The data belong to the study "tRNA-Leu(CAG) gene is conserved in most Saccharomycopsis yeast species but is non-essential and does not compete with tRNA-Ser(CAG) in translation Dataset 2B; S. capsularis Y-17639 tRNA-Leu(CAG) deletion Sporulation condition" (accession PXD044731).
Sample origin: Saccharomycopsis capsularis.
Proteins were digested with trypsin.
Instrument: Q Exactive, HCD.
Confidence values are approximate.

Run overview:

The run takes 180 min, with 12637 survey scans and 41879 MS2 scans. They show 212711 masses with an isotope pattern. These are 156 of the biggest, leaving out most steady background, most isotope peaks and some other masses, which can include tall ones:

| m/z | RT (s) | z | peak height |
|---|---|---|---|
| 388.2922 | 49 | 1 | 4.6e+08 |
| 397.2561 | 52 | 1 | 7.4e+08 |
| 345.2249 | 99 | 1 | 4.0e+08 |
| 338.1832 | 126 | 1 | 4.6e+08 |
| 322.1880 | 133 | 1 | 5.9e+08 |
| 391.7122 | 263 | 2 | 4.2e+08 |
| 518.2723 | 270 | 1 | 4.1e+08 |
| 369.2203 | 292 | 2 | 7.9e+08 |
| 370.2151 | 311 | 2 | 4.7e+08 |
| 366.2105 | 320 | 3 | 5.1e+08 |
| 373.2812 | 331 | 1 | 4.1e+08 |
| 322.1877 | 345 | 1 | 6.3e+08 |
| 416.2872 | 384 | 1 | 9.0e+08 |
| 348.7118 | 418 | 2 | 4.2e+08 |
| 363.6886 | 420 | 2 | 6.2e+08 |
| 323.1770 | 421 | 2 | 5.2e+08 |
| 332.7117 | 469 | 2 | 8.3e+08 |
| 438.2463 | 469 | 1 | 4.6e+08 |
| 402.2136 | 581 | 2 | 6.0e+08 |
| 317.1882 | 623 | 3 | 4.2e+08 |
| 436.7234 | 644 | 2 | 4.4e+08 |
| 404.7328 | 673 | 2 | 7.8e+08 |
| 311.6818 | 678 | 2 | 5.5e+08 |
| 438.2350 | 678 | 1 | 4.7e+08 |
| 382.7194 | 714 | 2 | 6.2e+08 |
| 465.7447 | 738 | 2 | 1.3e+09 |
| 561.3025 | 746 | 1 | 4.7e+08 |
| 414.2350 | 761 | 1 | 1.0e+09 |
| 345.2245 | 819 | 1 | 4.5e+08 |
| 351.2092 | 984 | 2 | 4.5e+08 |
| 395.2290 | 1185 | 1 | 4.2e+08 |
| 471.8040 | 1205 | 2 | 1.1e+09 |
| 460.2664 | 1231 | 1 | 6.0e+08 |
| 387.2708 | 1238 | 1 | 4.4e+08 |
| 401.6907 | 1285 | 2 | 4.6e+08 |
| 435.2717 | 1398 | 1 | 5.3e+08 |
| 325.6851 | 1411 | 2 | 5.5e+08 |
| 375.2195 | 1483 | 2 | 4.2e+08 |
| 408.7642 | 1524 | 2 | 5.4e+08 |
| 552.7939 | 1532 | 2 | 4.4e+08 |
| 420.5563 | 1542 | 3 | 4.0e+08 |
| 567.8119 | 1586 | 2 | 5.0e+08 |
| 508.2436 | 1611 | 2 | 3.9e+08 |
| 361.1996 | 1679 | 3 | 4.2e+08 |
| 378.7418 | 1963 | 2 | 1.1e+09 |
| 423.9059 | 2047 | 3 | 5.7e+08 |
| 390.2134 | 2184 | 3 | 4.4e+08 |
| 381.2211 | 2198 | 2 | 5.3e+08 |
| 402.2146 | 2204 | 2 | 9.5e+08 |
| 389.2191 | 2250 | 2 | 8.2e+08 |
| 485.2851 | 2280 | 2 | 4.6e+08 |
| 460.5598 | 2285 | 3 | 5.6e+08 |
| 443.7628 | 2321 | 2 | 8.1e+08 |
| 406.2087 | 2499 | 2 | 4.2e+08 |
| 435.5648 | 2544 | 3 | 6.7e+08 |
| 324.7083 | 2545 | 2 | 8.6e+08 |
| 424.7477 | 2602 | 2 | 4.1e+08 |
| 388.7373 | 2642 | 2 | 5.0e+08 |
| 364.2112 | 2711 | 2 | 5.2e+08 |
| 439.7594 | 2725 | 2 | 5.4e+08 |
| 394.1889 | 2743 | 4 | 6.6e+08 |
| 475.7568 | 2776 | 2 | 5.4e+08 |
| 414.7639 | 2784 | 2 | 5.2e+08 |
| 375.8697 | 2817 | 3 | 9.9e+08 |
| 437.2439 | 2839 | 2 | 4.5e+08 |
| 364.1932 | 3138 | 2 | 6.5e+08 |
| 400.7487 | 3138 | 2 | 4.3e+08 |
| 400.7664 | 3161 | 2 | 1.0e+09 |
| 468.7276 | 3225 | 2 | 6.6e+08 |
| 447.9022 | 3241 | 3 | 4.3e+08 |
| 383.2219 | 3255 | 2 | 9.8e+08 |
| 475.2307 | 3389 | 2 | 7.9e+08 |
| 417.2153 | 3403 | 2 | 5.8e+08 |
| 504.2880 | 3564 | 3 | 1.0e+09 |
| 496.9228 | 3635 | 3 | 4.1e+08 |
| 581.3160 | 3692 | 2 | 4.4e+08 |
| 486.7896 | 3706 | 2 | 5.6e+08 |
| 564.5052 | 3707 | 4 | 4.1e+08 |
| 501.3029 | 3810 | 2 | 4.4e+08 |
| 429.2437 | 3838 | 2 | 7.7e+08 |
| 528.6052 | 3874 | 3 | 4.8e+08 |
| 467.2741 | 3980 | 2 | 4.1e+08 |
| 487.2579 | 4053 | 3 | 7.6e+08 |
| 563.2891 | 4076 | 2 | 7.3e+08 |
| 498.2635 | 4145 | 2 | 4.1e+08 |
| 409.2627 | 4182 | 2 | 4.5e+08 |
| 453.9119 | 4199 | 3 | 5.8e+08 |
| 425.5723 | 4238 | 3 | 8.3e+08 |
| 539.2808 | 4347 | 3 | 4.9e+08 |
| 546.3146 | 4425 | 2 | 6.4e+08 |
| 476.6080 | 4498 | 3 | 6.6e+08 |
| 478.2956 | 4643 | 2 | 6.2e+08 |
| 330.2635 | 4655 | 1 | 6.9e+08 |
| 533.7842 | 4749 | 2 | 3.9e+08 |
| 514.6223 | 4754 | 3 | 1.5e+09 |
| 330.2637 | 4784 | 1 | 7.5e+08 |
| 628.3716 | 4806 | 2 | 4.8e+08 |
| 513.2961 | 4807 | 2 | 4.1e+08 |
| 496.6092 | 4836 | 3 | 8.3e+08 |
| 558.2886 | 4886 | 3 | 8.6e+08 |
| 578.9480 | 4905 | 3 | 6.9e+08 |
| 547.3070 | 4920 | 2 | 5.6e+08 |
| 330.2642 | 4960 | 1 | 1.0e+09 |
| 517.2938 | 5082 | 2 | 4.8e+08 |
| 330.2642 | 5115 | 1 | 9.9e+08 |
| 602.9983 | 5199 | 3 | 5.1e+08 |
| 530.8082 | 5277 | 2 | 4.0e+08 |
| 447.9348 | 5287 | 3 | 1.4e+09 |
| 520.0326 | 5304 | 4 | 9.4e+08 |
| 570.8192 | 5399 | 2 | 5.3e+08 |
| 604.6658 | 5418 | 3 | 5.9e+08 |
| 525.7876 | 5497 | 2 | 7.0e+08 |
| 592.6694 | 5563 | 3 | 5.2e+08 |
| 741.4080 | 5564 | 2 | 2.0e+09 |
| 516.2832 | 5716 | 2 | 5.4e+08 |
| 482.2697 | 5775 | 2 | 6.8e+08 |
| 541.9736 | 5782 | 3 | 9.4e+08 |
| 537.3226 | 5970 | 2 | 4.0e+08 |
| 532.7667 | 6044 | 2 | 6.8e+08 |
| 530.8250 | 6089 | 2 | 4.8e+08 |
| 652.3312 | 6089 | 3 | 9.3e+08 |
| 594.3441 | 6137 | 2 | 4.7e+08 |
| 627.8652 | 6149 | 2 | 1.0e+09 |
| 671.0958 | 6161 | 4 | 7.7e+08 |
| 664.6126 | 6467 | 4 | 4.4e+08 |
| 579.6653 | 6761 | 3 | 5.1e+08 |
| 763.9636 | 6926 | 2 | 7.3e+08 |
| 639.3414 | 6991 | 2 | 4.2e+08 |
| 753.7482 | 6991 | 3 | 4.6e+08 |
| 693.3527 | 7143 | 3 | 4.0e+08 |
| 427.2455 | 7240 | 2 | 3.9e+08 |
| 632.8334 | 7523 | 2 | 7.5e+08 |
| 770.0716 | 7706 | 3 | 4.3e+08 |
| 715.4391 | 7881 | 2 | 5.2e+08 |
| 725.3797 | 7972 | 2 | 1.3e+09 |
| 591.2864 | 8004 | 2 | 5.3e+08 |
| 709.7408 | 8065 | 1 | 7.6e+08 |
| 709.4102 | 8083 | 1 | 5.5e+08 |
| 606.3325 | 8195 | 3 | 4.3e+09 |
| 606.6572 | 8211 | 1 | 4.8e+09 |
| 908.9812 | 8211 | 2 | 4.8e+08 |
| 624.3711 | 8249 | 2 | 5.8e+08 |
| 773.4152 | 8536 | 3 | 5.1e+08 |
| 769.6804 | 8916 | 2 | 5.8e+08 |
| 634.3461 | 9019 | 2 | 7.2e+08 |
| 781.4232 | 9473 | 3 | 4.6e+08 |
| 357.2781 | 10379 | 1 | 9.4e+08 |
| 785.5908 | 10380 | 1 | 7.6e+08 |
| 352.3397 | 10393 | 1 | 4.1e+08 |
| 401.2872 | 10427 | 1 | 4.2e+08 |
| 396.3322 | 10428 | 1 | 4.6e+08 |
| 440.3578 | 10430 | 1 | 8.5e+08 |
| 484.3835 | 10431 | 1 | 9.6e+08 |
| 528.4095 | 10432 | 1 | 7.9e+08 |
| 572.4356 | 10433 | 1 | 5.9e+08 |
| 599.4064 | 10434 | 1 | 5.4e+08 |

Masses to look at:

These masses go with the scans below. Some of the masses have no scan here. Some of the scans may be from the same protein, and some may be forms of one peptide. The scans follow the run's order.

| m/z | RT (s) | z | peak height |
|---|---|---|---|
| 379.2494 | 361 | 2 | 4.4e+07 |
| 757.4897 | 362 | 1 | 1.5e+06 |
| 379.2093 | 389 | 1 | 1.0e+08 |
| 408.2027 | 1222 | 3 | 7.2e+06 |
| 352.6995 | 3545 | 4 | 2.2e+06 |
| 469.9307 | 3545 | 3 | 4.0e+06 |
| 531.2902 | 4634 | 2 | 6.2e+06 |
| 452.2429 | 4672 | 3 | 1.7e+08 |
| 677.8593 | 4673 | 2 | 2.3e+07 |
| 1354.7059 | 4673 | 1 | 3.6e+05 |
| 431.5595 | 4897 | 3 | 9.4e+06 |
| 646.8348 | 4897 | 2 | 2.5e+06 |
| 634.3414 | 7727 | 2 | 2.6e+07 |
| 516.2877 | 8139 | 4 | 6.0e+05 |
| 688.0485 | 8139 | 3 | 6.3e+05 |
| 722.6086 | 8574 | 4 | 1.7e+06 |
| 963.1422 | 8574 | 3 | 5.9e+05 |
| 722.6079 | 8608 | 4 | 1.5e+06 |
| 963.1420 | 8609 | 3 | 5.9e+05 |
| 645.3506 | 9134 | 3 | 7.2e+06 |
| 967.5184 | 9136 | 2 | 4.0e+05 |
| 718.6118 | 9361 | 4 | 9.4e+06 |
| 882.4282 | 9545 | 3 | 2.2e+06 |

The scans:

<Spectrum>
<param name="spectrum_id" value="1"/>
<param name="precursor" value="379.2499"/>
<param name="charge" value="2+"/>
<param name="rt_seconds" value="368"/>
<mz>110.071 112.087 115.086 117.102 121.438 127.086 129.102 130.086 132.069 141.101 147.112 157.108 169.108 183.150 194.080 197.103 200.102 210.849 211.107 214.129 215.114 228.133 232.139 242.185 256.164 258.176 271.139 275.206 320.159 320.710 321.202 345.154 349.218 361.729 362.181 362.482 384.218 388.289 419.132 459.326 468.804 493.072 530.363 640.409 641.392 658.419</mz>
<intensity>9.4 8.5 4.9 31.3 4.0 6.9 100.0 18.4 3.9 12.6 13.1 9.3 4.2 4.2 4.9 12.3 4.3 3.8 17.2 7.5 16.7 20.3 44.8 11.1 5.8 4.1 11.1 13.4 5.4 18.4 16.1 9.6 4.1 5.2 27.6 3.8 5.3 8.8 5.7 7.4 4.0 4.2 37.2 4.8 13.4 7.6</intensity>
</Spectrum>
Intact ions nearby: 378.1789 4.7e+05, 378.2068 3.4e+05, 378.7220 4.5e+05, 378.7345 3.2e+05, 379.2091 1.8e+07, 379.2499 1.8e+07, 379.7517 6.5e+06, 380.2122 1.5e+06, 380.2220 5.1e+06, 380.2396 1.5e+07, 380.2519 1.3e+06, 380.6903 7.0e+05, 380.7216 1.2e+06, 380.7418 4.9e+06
Leading candidate: VQAALKK (very high)
From: Nascent polypeptide-associated complex subunit beta (DASC09_022510, A0AAV5QJR4, Saccharomycopsis crataegensis)
Matched peaks: 129.102: y1-H2O+, 530.363: y5+, 228.133: b2+, 130.086: y1-NH3+, 211.107: b2-NH3+, 321.202: y6-NH3++, 641.392: y6-NH3+, 275.206: y2+, 147.112: y1+, 271.139: int. QAA, 388.289: y3+, 658.419: y6+, 459.326: y4+, 256.164: int. AAL, 258.176: y2-NH3+

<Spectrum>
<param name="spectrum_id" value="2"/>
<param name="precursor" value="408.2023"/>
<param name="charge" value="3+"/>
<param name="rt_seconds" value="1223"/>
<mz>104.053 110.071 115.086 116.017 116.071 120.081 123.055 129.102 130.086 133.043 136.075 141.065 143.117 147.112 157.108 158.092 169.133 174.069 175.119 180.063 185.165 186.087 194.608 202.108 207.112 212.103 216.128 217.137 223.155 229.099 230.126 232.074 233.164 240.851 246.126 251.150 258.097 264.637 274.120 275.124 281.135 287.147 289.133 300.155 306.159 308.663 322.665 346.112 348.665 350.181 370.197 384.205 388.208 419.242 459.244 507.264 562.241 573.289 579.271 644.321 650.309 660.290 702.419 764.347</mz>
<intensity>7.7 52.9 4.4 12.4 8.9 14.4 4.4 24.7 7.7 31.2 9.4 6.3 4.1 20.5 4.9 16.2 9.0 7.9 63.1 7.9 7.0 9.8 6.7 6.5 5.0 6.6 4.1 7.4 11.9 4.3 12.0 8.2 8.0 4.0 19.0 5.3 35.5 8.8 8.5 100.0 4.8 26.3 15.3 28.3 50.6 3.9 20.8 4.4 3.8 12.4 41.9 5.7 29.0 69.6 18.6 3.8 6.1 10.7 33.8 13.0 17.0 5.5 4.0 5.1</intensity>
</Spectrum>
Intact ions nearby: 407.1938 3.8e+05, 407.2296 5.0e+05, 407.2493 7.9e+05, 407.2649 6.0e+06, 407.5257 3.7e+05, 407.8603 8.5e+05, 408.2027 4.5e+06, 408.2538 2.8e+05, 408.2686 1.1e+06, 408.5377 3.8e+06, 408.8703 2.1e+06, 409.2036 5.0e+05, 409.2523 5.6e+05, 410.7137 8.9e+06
Leading candidate: HHIANAC[+57.0215]LMR (very high)
From: Deoxyhypusine synthase (DASC09_044110, A0AAV5QRB1, Saccharomycopsis crataegensis)
Matched peaks: 275.124: b2+, 419.242: y3+, 175.119: y1+, 110.071: imm(H), 306.159: y2+, 370.197: b3-H2O+, 579.271: y4+, 133.043: imm(C(cam)), 388.208: b3+, 287.147: b5++, 322.665: b6++, 246.126: int. C[+57.0215]L-CO, 459.244: b4+, 650.309: y5+, 158.092: y1-NH3+, 289.133: y2-NH3+, 644.321: b6+, 230.126: b4++, 223.155: int. HI-CO, 573.289: b5+, 186.087: int. AN, 274.120: int. C[+57.0215]L, 232.074: int. AC[+57.0215], 104.053: imm(M), 194.608: b3++, 562.241: y4-NH3+, 251.150: int. HI, 764.347: y6+, 157.108: y1-H2O+

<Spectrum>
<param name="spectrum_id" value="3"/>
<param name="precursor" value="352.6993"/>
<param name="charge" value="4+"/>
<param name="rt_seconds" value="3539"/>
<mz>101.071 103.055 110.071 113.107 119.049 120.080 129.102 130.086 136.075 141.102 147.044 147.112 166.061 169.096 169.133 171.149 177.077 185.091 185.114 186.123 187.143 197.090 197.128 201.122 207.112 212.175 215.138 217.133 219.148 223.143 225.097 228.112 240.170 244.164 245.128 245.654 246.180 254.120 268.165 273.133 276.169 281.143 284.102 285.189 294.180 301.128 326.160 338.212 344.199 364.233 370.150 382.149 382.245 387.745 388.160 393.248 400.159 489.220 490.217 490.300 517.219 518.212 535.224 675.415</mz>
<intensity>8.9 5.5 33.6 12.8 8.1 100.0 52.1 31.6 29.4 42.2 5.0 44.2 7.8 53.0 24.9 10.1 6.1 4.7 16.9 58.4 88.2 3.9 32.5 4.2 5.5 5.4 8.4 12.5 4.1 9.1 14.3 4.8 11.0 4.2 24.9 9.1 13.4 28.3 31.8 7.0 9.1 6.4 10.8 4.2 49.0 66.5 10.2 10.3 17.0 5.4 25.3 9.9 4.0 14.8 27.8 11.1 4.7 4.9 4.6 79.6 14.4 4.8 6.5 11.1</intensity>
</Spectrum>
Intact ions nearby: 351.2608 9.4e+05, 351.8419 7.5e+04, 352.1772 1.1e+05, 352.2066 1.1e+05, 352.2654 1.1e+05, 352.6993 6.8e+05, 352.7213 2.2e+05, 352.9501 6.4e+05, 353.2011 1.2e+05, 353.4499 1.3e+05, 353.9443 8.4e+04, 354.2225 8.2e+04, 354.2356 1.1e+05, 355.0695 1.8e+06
Leading candidate: YHSFVVK[+57.0215]PVFK (high)
From: Glycolipid transfer protein domain-containing protein (DASC09_034220, A0AAV5QNI5, Saccharomycopsis crataegensis)
Matched peaks: 120.080: imm(F), 490.300: y4+, 301.128: b2+, 129.102: y1-H2O+, 294.180: y2+, 147.112: y1+, 110.071: imm(H), 197.128: y3++, 130.086: y1-NH3+, 136.075: imm(Y), 388.160: b3+, 370.150: b3-H2O+, 387.745: y6++, 517.219: b4-H2O+, 225.097: int. HS, 393.248: y3+, 675.415: y5+, 338.212: y5++, 276.169: y2-H2O+, 245.654: y4++, 273.133: a2+, 535.224: b4+, 285.189: int. VK[+57.0215], 382.245: int. VK[+57.0215]P

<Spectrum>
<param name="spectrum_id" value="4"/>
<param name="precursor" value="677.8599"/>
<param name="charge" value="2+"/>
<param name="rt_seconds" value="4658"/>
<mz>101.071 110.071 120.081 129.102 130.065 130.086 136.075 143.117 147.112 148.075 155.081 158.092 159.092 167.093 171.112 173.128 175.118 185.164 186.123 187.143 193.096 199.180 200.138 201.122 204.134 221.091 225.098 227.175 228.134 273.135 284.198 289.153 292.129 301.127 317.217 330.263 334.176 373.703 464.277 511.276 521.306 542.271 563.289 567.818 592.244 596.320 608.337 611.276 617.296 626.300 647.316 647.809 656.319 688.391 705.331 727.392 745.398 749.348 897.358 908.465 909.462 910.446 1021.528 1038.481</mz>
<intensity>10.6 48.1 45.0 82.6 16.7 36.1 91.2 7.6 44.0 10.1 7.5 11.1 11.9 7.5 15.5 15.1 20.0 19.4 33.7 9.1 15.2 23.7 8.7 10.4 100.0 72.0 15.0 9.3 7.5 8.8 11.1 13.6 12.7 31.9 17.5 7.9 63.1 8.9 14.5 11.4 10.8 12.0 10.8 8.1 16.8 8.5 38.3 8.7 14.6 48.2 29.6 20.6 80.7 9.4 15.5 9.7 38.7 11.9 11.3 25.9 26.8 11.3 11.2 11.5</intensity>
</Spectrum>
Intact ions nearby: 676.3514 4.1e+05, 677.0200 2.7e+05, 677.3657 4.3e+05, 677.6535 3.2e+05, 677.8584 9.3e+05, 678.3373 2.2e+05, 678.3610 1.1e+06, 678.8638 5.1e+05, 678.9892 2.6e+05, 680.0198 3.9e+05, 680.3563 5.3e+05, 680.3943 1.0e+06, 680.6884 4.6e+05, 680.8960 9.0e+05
Leading candidate: YGLIYHSGFIGK (very high)
From: Nucleolar protein 56 (DASC09_020880, A0AAV5QJ14, Saccharomycopsis crataegensis)
Matched peaks: 204.134: y2+, 136.075: imm(Y), 129.102: y1-H2O+, 221.091: b2+, 334.176: b3+, 110.071: imm(H), 120.081: imm(F), 147.112: y1+, 745.398: y7+, 608.337: y6+, 130.086: y1-NH3+, 186.123: y2-H2O+, 301.127: int. YH, 909.462: y8+ isotope, 908.465: y8+, 199.180: int. LI-CO, 317.217: y3+, 171.112: int. GL, 193.096: a2+, 225.098: int. HS, 292.129: int. SGF, 511.276: y9++, 284.198: int. GLI, 521.306: y5+, 727.392: y7-H2O+, 227.175: int. LI, 273.135: int. YH-CO, 567.818: y10++, 143.117: int. GL-CO

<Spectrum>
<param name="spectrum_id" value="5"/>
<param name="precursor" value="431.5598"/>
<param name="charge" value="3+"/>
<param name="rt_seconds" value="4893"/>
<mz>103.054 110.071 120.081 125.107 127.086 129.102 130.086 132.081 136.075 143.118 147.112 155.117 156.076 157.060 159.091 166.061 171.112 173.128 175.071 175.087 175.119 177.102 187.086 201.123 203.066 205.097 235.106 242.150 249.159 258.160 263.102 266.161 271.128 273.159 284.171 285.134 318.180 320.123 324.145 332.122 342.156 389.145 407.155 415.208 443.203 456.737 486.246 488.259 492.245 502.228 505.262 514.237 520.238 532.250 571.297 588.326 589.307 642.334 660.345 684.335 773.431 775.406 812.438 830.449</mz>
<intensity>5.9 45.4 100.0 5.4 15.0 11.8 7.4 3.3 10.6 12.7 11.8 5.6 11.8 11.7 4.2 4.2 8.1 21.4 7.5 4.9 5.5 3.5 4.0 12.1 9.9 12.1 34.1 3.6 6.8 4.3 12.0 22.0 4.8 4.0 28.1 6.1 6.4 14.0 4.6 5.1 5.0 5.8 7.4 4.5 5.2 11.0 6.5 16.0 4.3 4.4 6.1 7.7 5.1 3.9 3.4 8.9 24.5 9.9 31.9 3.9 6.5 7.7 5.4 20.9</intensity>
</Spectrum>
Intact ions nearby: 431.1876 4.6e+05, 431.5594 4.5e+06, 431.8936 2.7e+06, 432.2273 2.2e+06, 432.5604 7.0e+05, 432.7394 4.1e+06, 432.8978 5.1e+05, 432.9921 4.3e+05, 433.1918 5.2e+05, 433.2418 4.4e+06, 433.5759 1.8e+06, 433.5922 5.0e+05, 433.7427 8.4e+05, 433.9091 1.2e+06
Leading candidate: LSDFGLATGFHK (very high)
From: Serine/threonine-protein kinase CBK1 (DASC09_056530, A0AAV5QU63, Saccharomycopsis crataegensis)
Matched peaks: 120.081: imm(F), 110.071: imm(H), 235.106: int. DF-CO, 660.345: y6+, 284.171: y2+, 589.307: y5+, 266.161: y2-H2O+, 173.128: a2+, 830.449: y8+, 488.259: y4+, 320.123: int. DFG, 143.118: int. GL-CO, 205.097: int. FG, 201.123: b2+, 263.102: int. DF, 147.112: y1+, 129.102: y1-H2O+, 642.334: y6-H2O+, 203.066: int. SD, 171.112: int. GL, 175.071: int. SD-CO, 130.086: y1-NH3+, 407.155: int. SDFG, 773.431: y7+, 318.180: int. FGL, 285.134: int. FH, 812.438: y8-H2O+, 443.203: int. TGFH, 520.238: b5+, 342.156: int. GFH, 502.228: b5-H2O+, 492.245: a5+, 242.150: int. GLA, 177.102: int. FG-CO, 571.297: y5-H2O+

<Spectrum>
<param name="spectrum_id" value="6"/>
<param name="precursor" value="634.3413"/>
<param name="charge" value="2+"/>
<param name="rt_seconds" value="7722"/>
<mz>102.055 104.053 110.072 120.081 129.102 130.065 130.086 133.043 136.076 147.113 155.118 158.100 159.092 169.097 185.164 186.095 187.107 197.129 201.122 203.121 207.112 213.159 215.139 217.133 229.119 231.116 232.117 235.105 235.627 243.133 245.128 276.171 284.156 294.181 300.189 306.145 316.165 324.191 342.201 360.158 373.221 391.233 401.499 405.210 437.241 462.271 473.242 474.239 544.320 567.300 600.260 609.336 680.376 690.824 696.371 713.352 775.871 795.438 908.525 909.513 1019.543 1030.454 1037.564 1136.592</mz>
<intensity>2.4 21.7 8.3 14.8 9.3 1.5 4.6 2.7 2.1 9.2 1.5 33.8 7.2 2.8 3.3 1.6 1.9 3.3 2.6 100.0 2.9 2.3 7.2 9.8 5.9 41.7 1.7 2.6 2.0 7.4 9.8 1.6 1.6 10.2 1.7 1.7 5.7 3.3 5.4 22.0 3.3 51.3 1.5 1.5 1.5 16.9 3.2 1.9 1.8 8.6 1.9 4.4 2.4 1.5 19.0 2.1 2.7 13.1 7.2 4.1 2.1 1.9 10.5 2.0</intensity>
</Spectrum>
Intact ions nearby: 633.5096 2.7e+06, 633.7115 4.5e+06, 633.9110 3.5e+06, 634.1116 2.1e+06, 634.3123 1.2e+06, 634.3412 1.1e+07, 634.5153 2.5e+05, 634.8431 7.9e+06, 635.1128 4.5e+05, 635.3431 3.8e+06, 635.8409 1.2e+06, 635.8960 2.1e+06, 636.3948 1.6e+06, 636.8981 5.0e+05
Leading candidate: MVELVSFAPFK (very high)
From: Nucleolar protein 56 (DASC09_020880, A0AAV5QJ14, Saccharomycopsis crataegensis)
Matched peaks: 203.121: a2+, 391.233: y3+, 231.116: b2+, 360.158: b3+, 104.053: imm(M), 696.371: y6+, 462.271: y4+, 120.081: imm(F), 795.438: y7+, 1037.564: y9+, 294.181: y2+, 245.128: int. PF, 217.133: int. PF-CO, 129.102: y1-H2O+, 147.113: y1+, 243.133: int. EL, 908.525: y8+, 215.139: int. EL-CO, 229.119: int. VE, 316.165: int. FAP, 342.201: int. VEL, 130.086: y1-NH3+, 609.336: y5+, 373.221: y3-H2O+, 185.164: int. LV-CO, 324.191: int. VEL-H2O, 473.242: b4+, 207.112: int. SF-CO, 169.097: int. AP, 201.122: int. VE-CO, 235.105: int. SF, 102.055: imm(E), 213.159: int. LV, 187.107: int. VS, 232.117: b2+ isotope, 306.145: int. SFA, 300.189: int. LVS, 276.171: y2-H2O+, 405.210: int. VSFA

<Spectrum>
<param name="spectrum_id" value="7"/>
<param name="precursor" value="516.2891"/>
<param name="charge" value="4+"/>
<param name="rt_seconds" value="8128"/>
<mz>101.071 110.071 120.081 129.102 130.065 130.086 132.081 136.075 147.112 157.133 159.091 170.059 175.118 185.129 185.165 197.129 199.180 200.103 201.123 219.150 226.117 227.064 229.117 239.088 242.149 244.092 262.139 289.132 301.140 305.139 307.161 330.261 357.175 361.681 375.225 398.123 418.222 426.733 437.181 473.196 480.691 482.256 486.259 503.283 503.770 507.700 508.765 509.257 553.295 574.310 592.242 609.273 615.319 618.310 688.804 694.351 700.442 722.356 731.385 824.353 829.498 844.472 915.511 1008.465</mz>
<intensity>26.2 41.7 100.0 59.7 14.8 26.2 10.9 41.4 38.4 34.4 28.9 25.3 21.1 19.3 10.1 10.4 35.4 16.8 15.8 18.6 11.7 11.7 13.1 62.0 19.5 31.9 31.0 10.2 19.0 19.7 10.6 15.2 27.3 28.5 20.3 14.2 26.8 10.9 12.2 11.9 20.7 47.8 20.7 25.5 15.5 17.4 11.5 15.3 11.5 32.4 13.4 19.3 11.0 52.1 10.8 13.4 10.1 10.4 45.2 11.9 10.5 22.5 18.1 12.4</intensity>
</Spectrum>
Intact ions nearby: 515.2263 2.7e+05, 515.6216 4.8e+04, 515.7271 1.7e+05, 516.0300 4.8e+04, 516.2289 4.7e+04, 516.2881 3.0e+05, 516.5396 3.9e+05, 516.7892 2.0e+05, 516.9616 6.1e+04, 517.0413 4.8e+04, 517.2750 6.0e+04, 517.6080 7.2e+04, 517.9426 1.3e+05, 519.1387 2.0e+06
Leading candidate: KNDNHIIQAIALLDQLDK (very high)
From: Nucleolar protein 56 (DASC09_020880, A0AAV5QJ14, Saccharomycopsis crataegensis)
Matched peaks: 129.102: y1-H2O+, 618.310: y5+, 482.256: b8++, 731.385: y6+, 110.071: imm(H), 147.112: y1+, 157.133: int. AI-CO, 574.310: b10++, 244.092: int. DQ, 262.139: y2+, 361.681: b6++, 357.175: int. LDQ, 418.222: b7++, 130.086: y1-NH3+, 101.071: imm(Q), 503.283: y4+, 844.472: y7+, 486.259: y4-NH3+, 375.225: y3+, 305.139: b5++, 242.149: int. IQ, 609.273: b5+, 185.129: int. AI, 301.140: y5-NH3++, 915.511: y8+, 200.103: int. QA, 201.123: int. LD-CO, 509.257: b9-NH3++, 592.242: b5-NH3+, 229.117: int. LD, 226.117: b2-NH3+, 508.765: b9-H2O++, 722.356: b6+

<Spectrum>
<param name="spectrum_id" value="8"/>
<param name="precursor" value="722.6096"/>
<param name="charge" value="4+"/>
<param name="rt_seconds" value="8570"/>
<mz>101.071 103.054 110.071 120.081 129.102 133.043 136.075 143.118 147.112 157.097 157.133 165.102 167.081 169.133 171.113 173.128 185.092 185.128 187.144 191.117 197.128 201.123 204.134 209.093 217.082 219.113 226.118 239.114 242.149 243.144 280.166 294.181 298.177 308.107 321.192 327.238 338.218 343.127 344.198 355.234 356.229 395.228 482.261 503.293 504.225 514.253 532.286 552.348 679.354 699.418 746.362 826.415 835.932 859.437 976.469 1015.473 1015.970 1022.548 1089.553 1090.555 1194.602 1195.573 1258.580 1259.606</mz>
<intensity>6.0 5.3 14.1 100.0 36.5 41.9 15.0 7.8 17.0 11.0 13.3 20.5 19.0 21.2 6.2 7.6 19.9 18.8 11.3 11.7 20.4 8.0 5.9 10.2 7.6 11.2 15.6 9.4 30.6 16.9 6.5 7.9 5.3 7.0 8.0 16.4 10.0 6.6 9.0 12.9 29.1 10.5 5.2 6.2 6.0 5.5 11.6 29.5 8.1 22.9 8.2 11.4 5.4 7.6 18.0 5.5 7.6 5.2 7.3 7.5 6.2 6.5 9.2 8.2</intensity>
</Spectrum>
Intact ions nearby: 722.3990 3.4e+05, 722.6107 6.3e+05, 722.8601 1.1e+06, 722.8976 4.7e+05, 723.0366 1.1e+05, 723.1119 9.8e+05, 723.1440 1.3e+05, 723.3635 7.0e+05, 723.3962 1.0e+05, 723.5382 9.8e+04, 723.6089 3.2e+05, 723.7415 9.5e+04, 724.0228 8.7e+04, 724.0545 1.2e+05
Leading candidate: NKIPVFC[+57.0215]PSLTDGSIGDM[+15.9949]LFFHTFK (very high)
From: Deoxyhypusine synthase (DASC09_044110, A0AAV5QRB1, Saccharomycopsis crataegensis)
Matched peaks: 120.081: imm(F), 133.043: imm(C(cam)), 129.102: y1-H2O+, 552.348: b5+, 356.229: b3+, 699.418: b6+, 147.112: y1+, 243.144: b2+, 226.118: b2-NH3+, 110.071: imm(H), 532.286: y4+, 826.415: y6+, 395.228: y3+, 338.218: b3-H2O+, 1258.580: y10+, 344.198: int. PVF, 679.354: y5+, 294.181: y2+, 280.166: int. PSL-H2O, 504.225: int. PVFC[+57.0215], 514.253: int. PSLTD, 298.177: int. PSL, 1022.548: y8-CH4SO+

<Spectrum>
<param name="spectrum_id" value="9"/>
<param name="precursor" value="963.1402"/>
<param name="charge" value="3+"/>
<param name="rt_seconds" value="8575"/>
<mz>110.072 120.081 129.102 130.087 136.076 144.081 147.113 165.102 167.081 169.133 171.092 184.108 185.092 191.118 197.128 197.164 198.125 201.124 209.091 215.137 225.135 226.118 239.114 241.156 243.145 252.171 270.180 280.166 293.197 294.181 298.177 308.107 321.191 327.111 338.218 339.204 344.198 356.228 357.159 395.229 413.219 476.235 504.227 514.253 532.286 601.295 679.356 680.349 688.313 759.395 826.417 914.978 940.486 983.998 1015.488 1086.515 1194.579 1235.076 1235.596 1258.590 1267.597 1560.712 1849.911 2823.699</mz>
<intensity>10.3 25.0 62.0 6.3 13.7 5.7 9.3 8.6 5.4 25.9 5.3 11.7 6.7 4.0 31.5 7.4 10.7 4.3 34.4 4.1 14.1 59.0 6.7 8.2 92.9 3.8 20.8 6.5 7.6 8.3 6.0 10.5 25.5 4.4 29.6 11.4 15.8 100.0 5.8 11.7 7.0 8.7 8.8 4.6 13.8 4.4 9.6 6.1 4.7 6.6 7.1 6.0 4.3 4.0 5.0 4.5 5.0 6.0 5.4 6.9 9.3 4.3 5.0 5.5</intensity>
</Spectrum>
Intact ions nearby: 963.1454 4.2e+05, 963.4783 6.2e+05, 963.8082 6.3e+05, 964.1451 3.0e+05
Same neutral mass as scan 8, at another charge and at about the same time. Recurring here: scan 8's b3+, y1+, y2+, y3+, y4+, y5+, y6+ and y10+.
Leading candidate: NKIPVFC[+57.0215]PSLTDGSIGDM[+15.9949]LFFHTFK (high)
From: Deoxyhypusine synthase (DASC09_044110, A0AAV5QRB1, Saccharomycopsis crataegensis)
Matched peaks: 356.228: b3+, 243.145: b2+, 129.102: y1-H2O+, 226.118: b2-NH3+, 197.128: int. PV, 338.218: b3-H2O+, 169.133: int. PV-CO, 120.081: imm(F), 344.198: int. PVF, 225.135: b2-H2O+, 532.286: y4+, 395.229: y3+, 339.204: b3-NH3+, 308.107: int. FC[+57.0215], 110.072: imm(H), 679.356: y5+, 147.113: y1+, 504.227: int. PVFC[+57.0215], 294.181: y2+, 826.417: y6+, 1258.590: y10+, 185.092: int. PS, 239.114: int. HT, 280.166: int. PSL-H2O, 130.087: y1-NH3+, 298.177: int. PSL, 167.081: int. PS-H2O, 688.313: int. PVFC[+57.0215]PS, 514.253: int. PSLTD, 201.124: int. SL, 215.137: int. LT

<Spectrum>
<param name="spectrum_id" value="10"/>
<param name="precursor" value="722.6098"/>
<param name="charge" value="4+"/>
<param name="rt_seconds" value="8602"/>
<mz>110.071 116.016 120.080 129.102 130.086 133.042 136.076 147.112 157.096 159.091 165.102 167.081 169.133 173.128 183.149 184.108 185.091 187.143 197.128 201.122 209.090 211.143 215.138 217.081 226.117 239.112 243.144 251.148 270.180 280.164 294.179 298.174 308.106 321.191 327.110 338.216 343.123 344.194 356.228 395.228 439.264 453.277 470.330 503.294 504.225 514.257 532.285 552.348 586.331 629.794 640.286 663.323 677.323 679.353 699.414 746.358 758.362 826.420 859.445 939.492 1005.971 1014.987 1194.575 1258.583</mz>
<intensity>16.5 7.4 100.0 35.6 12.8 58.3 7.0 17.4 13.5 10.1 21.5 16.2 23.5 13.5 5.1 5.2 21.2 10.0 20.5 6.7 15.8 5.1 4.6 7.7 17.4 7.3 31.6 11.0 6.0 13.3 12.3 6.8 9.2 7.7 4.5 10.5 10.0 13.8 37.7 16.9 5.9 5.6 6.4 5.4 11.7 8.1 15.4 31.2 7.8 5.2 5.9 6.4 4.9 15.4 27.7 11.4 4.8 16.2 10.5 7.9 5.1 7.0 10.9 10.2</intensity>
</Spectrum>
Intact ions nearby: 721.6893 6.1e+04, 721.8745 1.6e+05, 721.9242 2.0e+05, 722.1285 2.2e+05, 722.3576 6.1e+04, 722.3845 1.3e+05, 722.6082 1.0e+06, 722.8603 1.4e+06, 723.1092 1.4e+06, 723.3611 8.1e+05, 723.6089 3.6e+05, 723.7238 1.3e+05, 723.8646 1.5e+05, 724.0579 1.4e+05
Same precursor as scan 8. Shared peaks include scan 8's b6+, y1+, y2+, y3+, y4+, y5+, y6+ and y10+.
Leading candidate: NKIPVFC[+57.0215]PSLTDGSIGDM[+15.9949]LFFHTFK (very high)
From: Deoxyhypusine synthase (DASC09_044110, A0AAV5QRB1, Saccharomycopsis crataegensis)
Matched peaks: 120.080: imm(F), 133.042: imm(C(cam)), 356.228: b3+, 129.102: y1-H2O+, 243.144: b2+, 552.348: b5+, 699.414: b6+, 169.133: int. PV-CO, 185.091: int. PS, 197.128: int. PV, 226.117: b2-NH3+, 147.112: y1+, 395.228: y3+, 110.071: imm(H), 167.081: int. PS-H2O, 826.420: y6+, 532.285: y4+, 679.353: y5+, 344.194: int. PVF, 157.096: int. PS-CO, 173.128: int. SL-CO, 280.164: int. PSL-H2O, 130.086: y1-NH3+, 294.179: y2+, 504.225: int. PVFC[+57.0215], 338.216: b3-H2O+, 859.445: b7+, 1258.583: y10+, 187.143: int. LT-CO, 308.106: int. FC[+57.0215], 217.081: int. TD, 239.112: int. HT, 1014.987: y18++, 298.174: int. PSL, 201.122: int. SL, 453.277: b4+, 629.794: y10++, 1005.971: y18-H2O++, 183.149: int. IP-CO, 211.143: int. IP, 758.362: y13++, 215.138: int. LT

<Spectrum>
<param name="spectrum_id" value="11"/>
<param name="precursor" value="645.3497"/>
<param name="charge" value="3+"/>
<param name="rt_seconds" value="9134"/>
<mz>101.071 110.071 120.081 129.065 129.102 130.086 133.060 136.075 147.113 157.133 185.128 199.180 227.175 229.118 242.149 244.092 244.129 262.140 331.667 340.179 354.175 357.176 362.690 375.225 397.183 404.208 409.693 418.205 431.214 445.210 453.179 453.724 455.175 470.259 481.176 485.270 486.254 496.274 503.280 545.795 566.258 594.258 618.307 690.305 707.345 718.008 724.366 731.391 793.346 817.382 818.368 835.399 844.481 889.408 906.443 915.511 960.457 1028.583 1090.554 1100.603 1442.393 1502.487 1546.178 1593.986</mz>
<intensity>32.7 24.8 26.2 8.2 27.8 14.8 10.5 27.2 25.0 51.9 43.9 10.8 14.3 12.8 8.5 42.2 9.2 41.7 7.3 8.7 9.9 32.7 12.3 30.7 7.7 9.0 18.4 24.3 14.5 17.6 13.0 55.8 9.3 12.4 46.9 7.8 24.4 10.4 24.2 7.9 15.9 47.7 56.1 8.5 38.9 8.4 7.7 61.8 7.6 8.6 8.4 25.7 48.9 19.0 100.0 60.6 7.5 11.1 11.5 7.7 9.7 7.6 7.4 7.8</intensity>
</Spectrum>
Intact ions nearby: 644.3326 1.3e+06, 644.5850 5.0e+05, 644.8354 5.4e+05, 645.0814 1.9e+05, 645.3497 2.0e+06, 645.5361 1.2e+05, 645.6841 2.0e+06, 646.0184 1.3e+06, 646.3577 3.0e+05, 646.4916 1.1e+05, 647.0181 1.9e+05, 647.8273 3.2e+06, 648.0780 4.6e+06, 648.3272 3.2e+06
Compared with scan 7, this peptide measures about 128.10 Da lighter. Recurring here: that scan's y1+, y2+, y3+, y4+, y5+, y6+, y7+ and y8+. Shifted by that mass, divided by the ion's charge: that scan's b5+ to 481.176 (b4+ here), b6+ to 594.258 (b5+ here), b7++ to 354.175 (b6++ here), b8++ to 418.205 (b7++ here).
Leading candidate: NDNHIIQAIALLDQLDK (very high)
From: Nucleolar protein 56 (DASC09_020880, A0AAV5QJ14, Saccharomycopsis crataegensis)
Matched peaks: 906.443: b8+, 731.391: y6+, 915.511: y8+, 618.307: y5+, 453.724: b8++, 157.133: int. AI-CO, 844.481: y7+, 594.258: b5+, 481.176: b4+, 185.128: int. AI, 244.092: int. DQ, 262.140: y2+, 707.345: b6+, 357.176: int. LDQ, 101.071: imm(Q), 375.225: y3+, 129.102: y1-H2O+, 835.399: b7+, 147.113: y1+, 110.071: imm(H), 486.254: y4-NH3+, 418.205: b7++, 503.280: y4+, 889.408: b8-NH3+, 409.693: b7-NH3++, 445.210: b8-NH3++, 130.086: y1-NH3+, 227.175: int. II, 453.179: a4+, 229.118: int. LD, 470.259: int. LLDQ, 1090.554: b10+, 1028.583: y9+, 199.180: int. II-CO, 354.175: b6++, 244.129: y2-H2O+, 817.382: b7-H2O+, 242.149: int. IQ, 818.368: b7-NH3+, 545.795: b10++, 485.270: y4-H2O+

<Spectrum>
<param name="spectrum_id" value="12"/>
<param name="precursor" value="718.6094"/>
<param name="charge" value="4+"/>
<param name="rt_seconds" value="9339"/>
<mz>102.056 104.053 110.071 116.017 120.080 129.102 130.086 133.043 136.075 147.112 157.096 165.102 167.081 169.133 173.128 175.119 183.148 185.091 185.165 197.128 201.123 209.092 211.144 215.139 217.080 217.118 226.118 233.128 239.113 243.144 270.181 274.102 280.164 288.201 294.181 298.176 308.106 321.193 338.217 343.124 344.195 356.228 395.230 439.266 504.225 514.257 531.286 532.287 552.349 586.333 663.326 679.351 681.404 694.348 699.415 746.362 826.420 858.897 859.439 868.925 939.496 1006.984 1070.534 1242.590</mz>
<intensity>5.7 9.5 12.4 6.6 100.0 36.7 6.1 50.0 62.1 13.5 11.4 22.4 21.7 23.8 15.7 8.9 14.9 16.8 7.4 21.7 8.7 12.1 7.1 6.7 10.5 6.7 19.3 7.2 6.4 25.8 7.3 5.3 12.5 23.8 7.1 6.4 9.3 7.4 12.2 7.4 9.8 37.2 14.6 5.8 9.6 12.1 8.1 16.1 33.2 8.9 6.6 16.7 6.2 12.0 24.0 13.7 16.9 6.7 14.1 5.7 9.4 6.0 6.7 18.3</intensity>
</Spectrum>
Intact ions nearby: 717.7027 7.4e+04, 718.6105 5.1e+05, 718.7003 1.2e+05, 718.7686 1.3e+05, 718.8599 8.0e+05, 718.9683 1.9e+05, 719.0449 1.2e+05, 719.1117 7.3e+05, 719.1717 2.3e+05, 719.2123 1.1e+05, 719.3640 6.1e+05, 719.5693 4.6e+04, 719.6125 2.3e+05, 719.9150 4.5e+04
Relative to scan 9, the neutral mass is about 15.99 Da lighter. Shared peaks include that scan's b2+, b3+, y1+, y2+, y3+, y4+, y5+ and y6+. Moved by the same mass: scan 9's y10+ to 1242.590.
Leading candidate: NKIPVFC[+57.0215]PSLTDGSIGDMLFFHTFK (very high)
From: Deoxyhypusine synthase (DASC09_044110, A0AAV5QRB1, Saccharomycopsis crataegensis)
Matched peaks: 120.080: imm(F), 133.043: imm(C(cam)), 356.228: b3+, 129.102: y1-H2O+, 552.349: b5+, 243.144: b2+, 699.415: b6+, 169.133: int. PV-CO, 167.081: int. PS-H2O, 197.128: int. PV, 226.118: b2-NH3+, 1242.590: y10+, 826.420: y6+, 185.091: int. PS, 679.351: y5+, 532.287: y4+, 173.128: int. SL-CO, 183.148: int. IP-CO, 395.230: y3+, 859.439: b7+, 147.112: y1+, 280.164: int. PSL-H2O, 110.071: imm(H), 338.217: b3-H2O+, 157.096: int. PS-CO, 217.080: int. TD, 344.195: int. PVF, 504.225: int. PVFC[+57.0215], 104.053: imm(M), 939.496: y7+, 308.106: int. FC[+57.0215], 201.123: int. SL, 294.181: y2+, 211.144: int. IP, 1070.534: y8+, 215.139: int. LT, 239.113: int. HT, 298.176: int. PSL, 681.404: b6-H2O+, 130.086: y1-NH3+, 1006.984: y18++, 274.102: int. TDG

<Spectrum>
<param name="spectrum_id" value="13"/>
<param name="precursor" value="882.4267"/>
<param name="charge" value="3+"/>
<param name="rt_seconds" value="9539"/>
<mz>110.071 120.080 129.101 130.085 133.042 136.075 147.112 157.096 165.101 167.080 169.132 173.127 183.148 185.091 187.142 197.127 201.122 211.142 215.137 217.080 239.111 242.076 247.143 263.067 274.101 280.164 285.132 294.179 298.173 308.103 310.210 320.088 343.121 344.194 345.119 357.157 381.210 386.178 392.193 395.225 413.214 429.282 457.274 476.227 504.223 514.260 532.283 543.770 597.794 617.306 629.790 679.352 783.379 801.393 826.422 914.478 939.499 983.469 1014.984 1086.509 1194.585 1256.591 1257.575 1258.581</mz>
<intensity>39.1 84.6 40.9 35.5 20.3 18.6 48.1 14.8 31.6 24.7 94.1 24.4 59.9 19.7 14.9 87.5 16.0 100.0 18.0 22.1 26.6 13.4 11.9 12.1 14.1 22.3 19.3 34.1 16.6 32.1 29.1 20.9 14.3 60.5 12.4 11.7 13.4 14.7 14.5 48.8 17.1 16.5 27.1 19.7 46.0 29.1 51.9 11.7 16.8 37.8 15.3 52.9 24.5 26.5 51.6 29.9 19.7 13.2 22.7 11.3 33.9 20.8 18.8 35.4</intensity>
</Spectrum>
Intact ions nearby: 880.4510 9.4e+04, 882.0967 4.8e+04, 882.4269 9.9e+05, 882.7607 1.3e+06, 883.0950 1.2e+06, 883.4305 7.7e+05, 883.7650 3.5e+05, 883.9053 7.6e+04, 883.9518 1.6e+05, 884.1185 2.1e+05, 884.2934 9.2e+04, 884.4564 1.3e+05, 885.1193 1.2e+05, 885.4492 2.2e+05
Against scan 9, this peptide measures about 242.14 Da lighter. The peaks in common include scan 9's y1+, y2+, y3+, y4+, y5+, y6+ and y10+.
Leading candidate: IPVFC[+57.0215]PSLTDGSIGDM[+15.9949]LFFHTFK (very high)
From: Deoxyhypusine synthase (DASC09_044110, A0AAV5QRB1, Saccharomycopsis crataegensis)
Matched peaks: 211.142: b2+, 169.132: int. PV-CO, 197.127: int. PV, 120.080: imm(F), 344.194: int. PVF, 183.148: a2+, 679.352: y5+, 532.283: y4+, 826.422: y6+, 395.225: y3+, 147.112: y1+, 504.223: int. PVFC[+57.0215], 129.101: y1-H2O+, 110.071: imm(H), 617.306: b5+, 130.085: y1-NH3+, 1258.581: y10+, 294.179: y2+, 1194.585: y10-CH4SO+, 308.103: int. FC[+57.0215], 914.478: b8+, 310.210: b3+, 457.274: b4+, 239.111: int. HT, 801.393: b7+, 167.080: int. PS-H2O, 783.379: b7-H2O+, 173.127: int. SL-CO, 1014.984: y18++, 280.164: int. PSL-H2O, 217.080: int. TD, 320.088: int. GDM[+15.9949], 1256.591: b12-H2O+, 133.042: imm(C(cam)), 939.499: y7+, 185.091: int. PS, 285.132: int. FH, 1257.575: y22-H2O++, 215.137: int. LT, 597.794: y10-CH4SO++, 298.173: int. PSL, 429.282: a4+, 201.122: int. SL, 629.790: y10++, 187.142: int. LT-CO, 157.096: int. PS-CO, 386.178: int. FHT, 274.101: int. TDG, 345.119: int. C[+57.0215]PS, 263.067: int. DM[+15.9949], 247.143: int. VF, 543.770: y8++

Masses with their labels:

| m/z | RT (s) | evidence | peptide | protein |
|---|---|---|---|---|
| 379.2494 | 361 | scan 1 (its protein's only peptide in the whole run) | VQAALKK | Nascent polypeptide-associated complex subunit beta (A0AAV5QJR4) (rests on one peptide) |
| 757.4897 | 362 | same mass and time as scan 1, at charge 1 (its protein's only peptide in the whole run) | VQAALKK | Nascent polypeptide-associated complex subunit beta (A0AAV5QJR4) (rests on one peptide) |
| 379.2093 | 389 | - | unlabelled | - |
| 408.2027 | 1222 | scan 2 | HHIANAC[+57.0215]LMR | Deoxyhypusine synthase (A0AAV5QRB1) |
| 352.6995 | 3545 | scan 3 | YHSFVVK[+57.0215]PVFK | Glycolipid transfer protein domain-containing protein (A0AAV5QNI5) |
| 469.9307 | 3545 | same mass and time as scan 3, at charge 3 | YHSFVVK[+57.0215]PVFK | Glycolipid transfer protein domain-containing protein (A0AAV5QNI5) |
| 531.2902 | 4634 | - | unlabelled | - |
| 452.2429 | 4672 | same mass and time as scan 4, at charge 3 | YGLIYHSGFIGK | Nucleolar protein 56 (A0AAV5QJ14) |
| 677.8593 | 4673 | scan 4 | YGLIYHSGFIGK | Nucleolar protein 56 (A0AAV5QJ14) |
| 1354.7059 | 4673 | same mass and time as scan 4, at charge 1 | YGLIYHSGFIGK | Nucleolar protein 56 (A0AAV5QJ14) |
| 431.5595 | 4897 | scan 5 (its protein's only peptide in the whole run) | LSDFGLATGFHK | Serine/threonine-protein kinase CBK1 (A0AAV5QU63) (rests on one peptide) |
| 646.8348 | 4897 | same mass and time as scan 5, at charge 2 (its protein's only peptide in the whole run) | LSDFGLATGFHK | Serine/threonine-protein kinase CBK1 (A0AAV5QU63) (rests on one peptide) |
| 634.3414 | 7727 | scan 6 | MVELVSFAPFK | Nucleolar protein 56 (A0AAV5QJ14) |
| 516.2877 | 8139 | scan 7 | KNDNHIIQAIALLDQLDK | Nucleolar protein 56 (A0AAV5QJ14) |
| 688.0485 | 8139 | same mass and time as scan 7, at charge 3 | KNDNHIIQAIALLDQLDK | Nucleolar protein 56 (A0AAV5QJ14) |
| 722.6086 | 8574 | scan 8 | NKIPVFC[+57.0215]PSLTDGSIGDM[+15.9949]LFFHTFK | Deoxyhypusine synthase (A0AAV5QRB1) |
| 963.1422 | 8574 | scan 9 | NKIPVFC[+57.0215]PSLTDGSIGDM[+15.9949]LFFHTFK | Deoxyhypusine synthase (A0AAV5QRB1) |
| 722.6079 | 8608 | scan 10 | NKIPVFC[+57.0215]PSLTDGSIGDM[+15.9949]LFFHTFK | Deoxyhypusine synthase (A0AAV5QRB1) |
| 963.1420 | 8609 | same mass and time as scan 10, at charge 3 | NKIPVFC[+57.0215]PSLTDGSIGDM[+15.9949]LFFHTFK | Deoxyhypusine synthase (A0AAV5QRB1) |
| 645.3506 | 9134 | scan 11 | NDNHIIQAIALLDQLDK | Nucleolar protein 56 (A0AAV5QJ14) |
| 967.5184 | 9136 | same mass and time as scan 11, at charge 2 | NDNHIIQAIALLDQLDK | Nucleolar protein 56 (A0AAV5QJ14) |
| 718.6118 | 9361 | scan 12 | NKIPVFC[+57.0215]PSLTDGSIGDMLFFHTFK | Deoxyhypusine synthase (A0AAV5QRB1) |
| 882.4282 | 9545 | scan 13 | IPVFC[+57.0215]PSLTDGSIGDM[+15.9949]LFFHTFK | Deoxyhypusine synthase (A0AAV5QRB1) |

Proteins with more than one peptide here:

- Scans 2, 8, 9, 10, 12 and 13: 3 peptides of Deoxyhypusine synthase (DASC09_044110, A0AAV5QRB1, Saccharomycopsis crataegensis). These scans cover residues 242-266 and 305-314 of its 379 residues.
- Scans 4, 6, 7 and 11: 4 peptides of Nucleolar protein 56 (DASC09_020880, A0AAV5QJ14, Saccharomycopsis crataegensis). These scans cover residues 47-57, 168-185 and 354-365 of its 516 residues.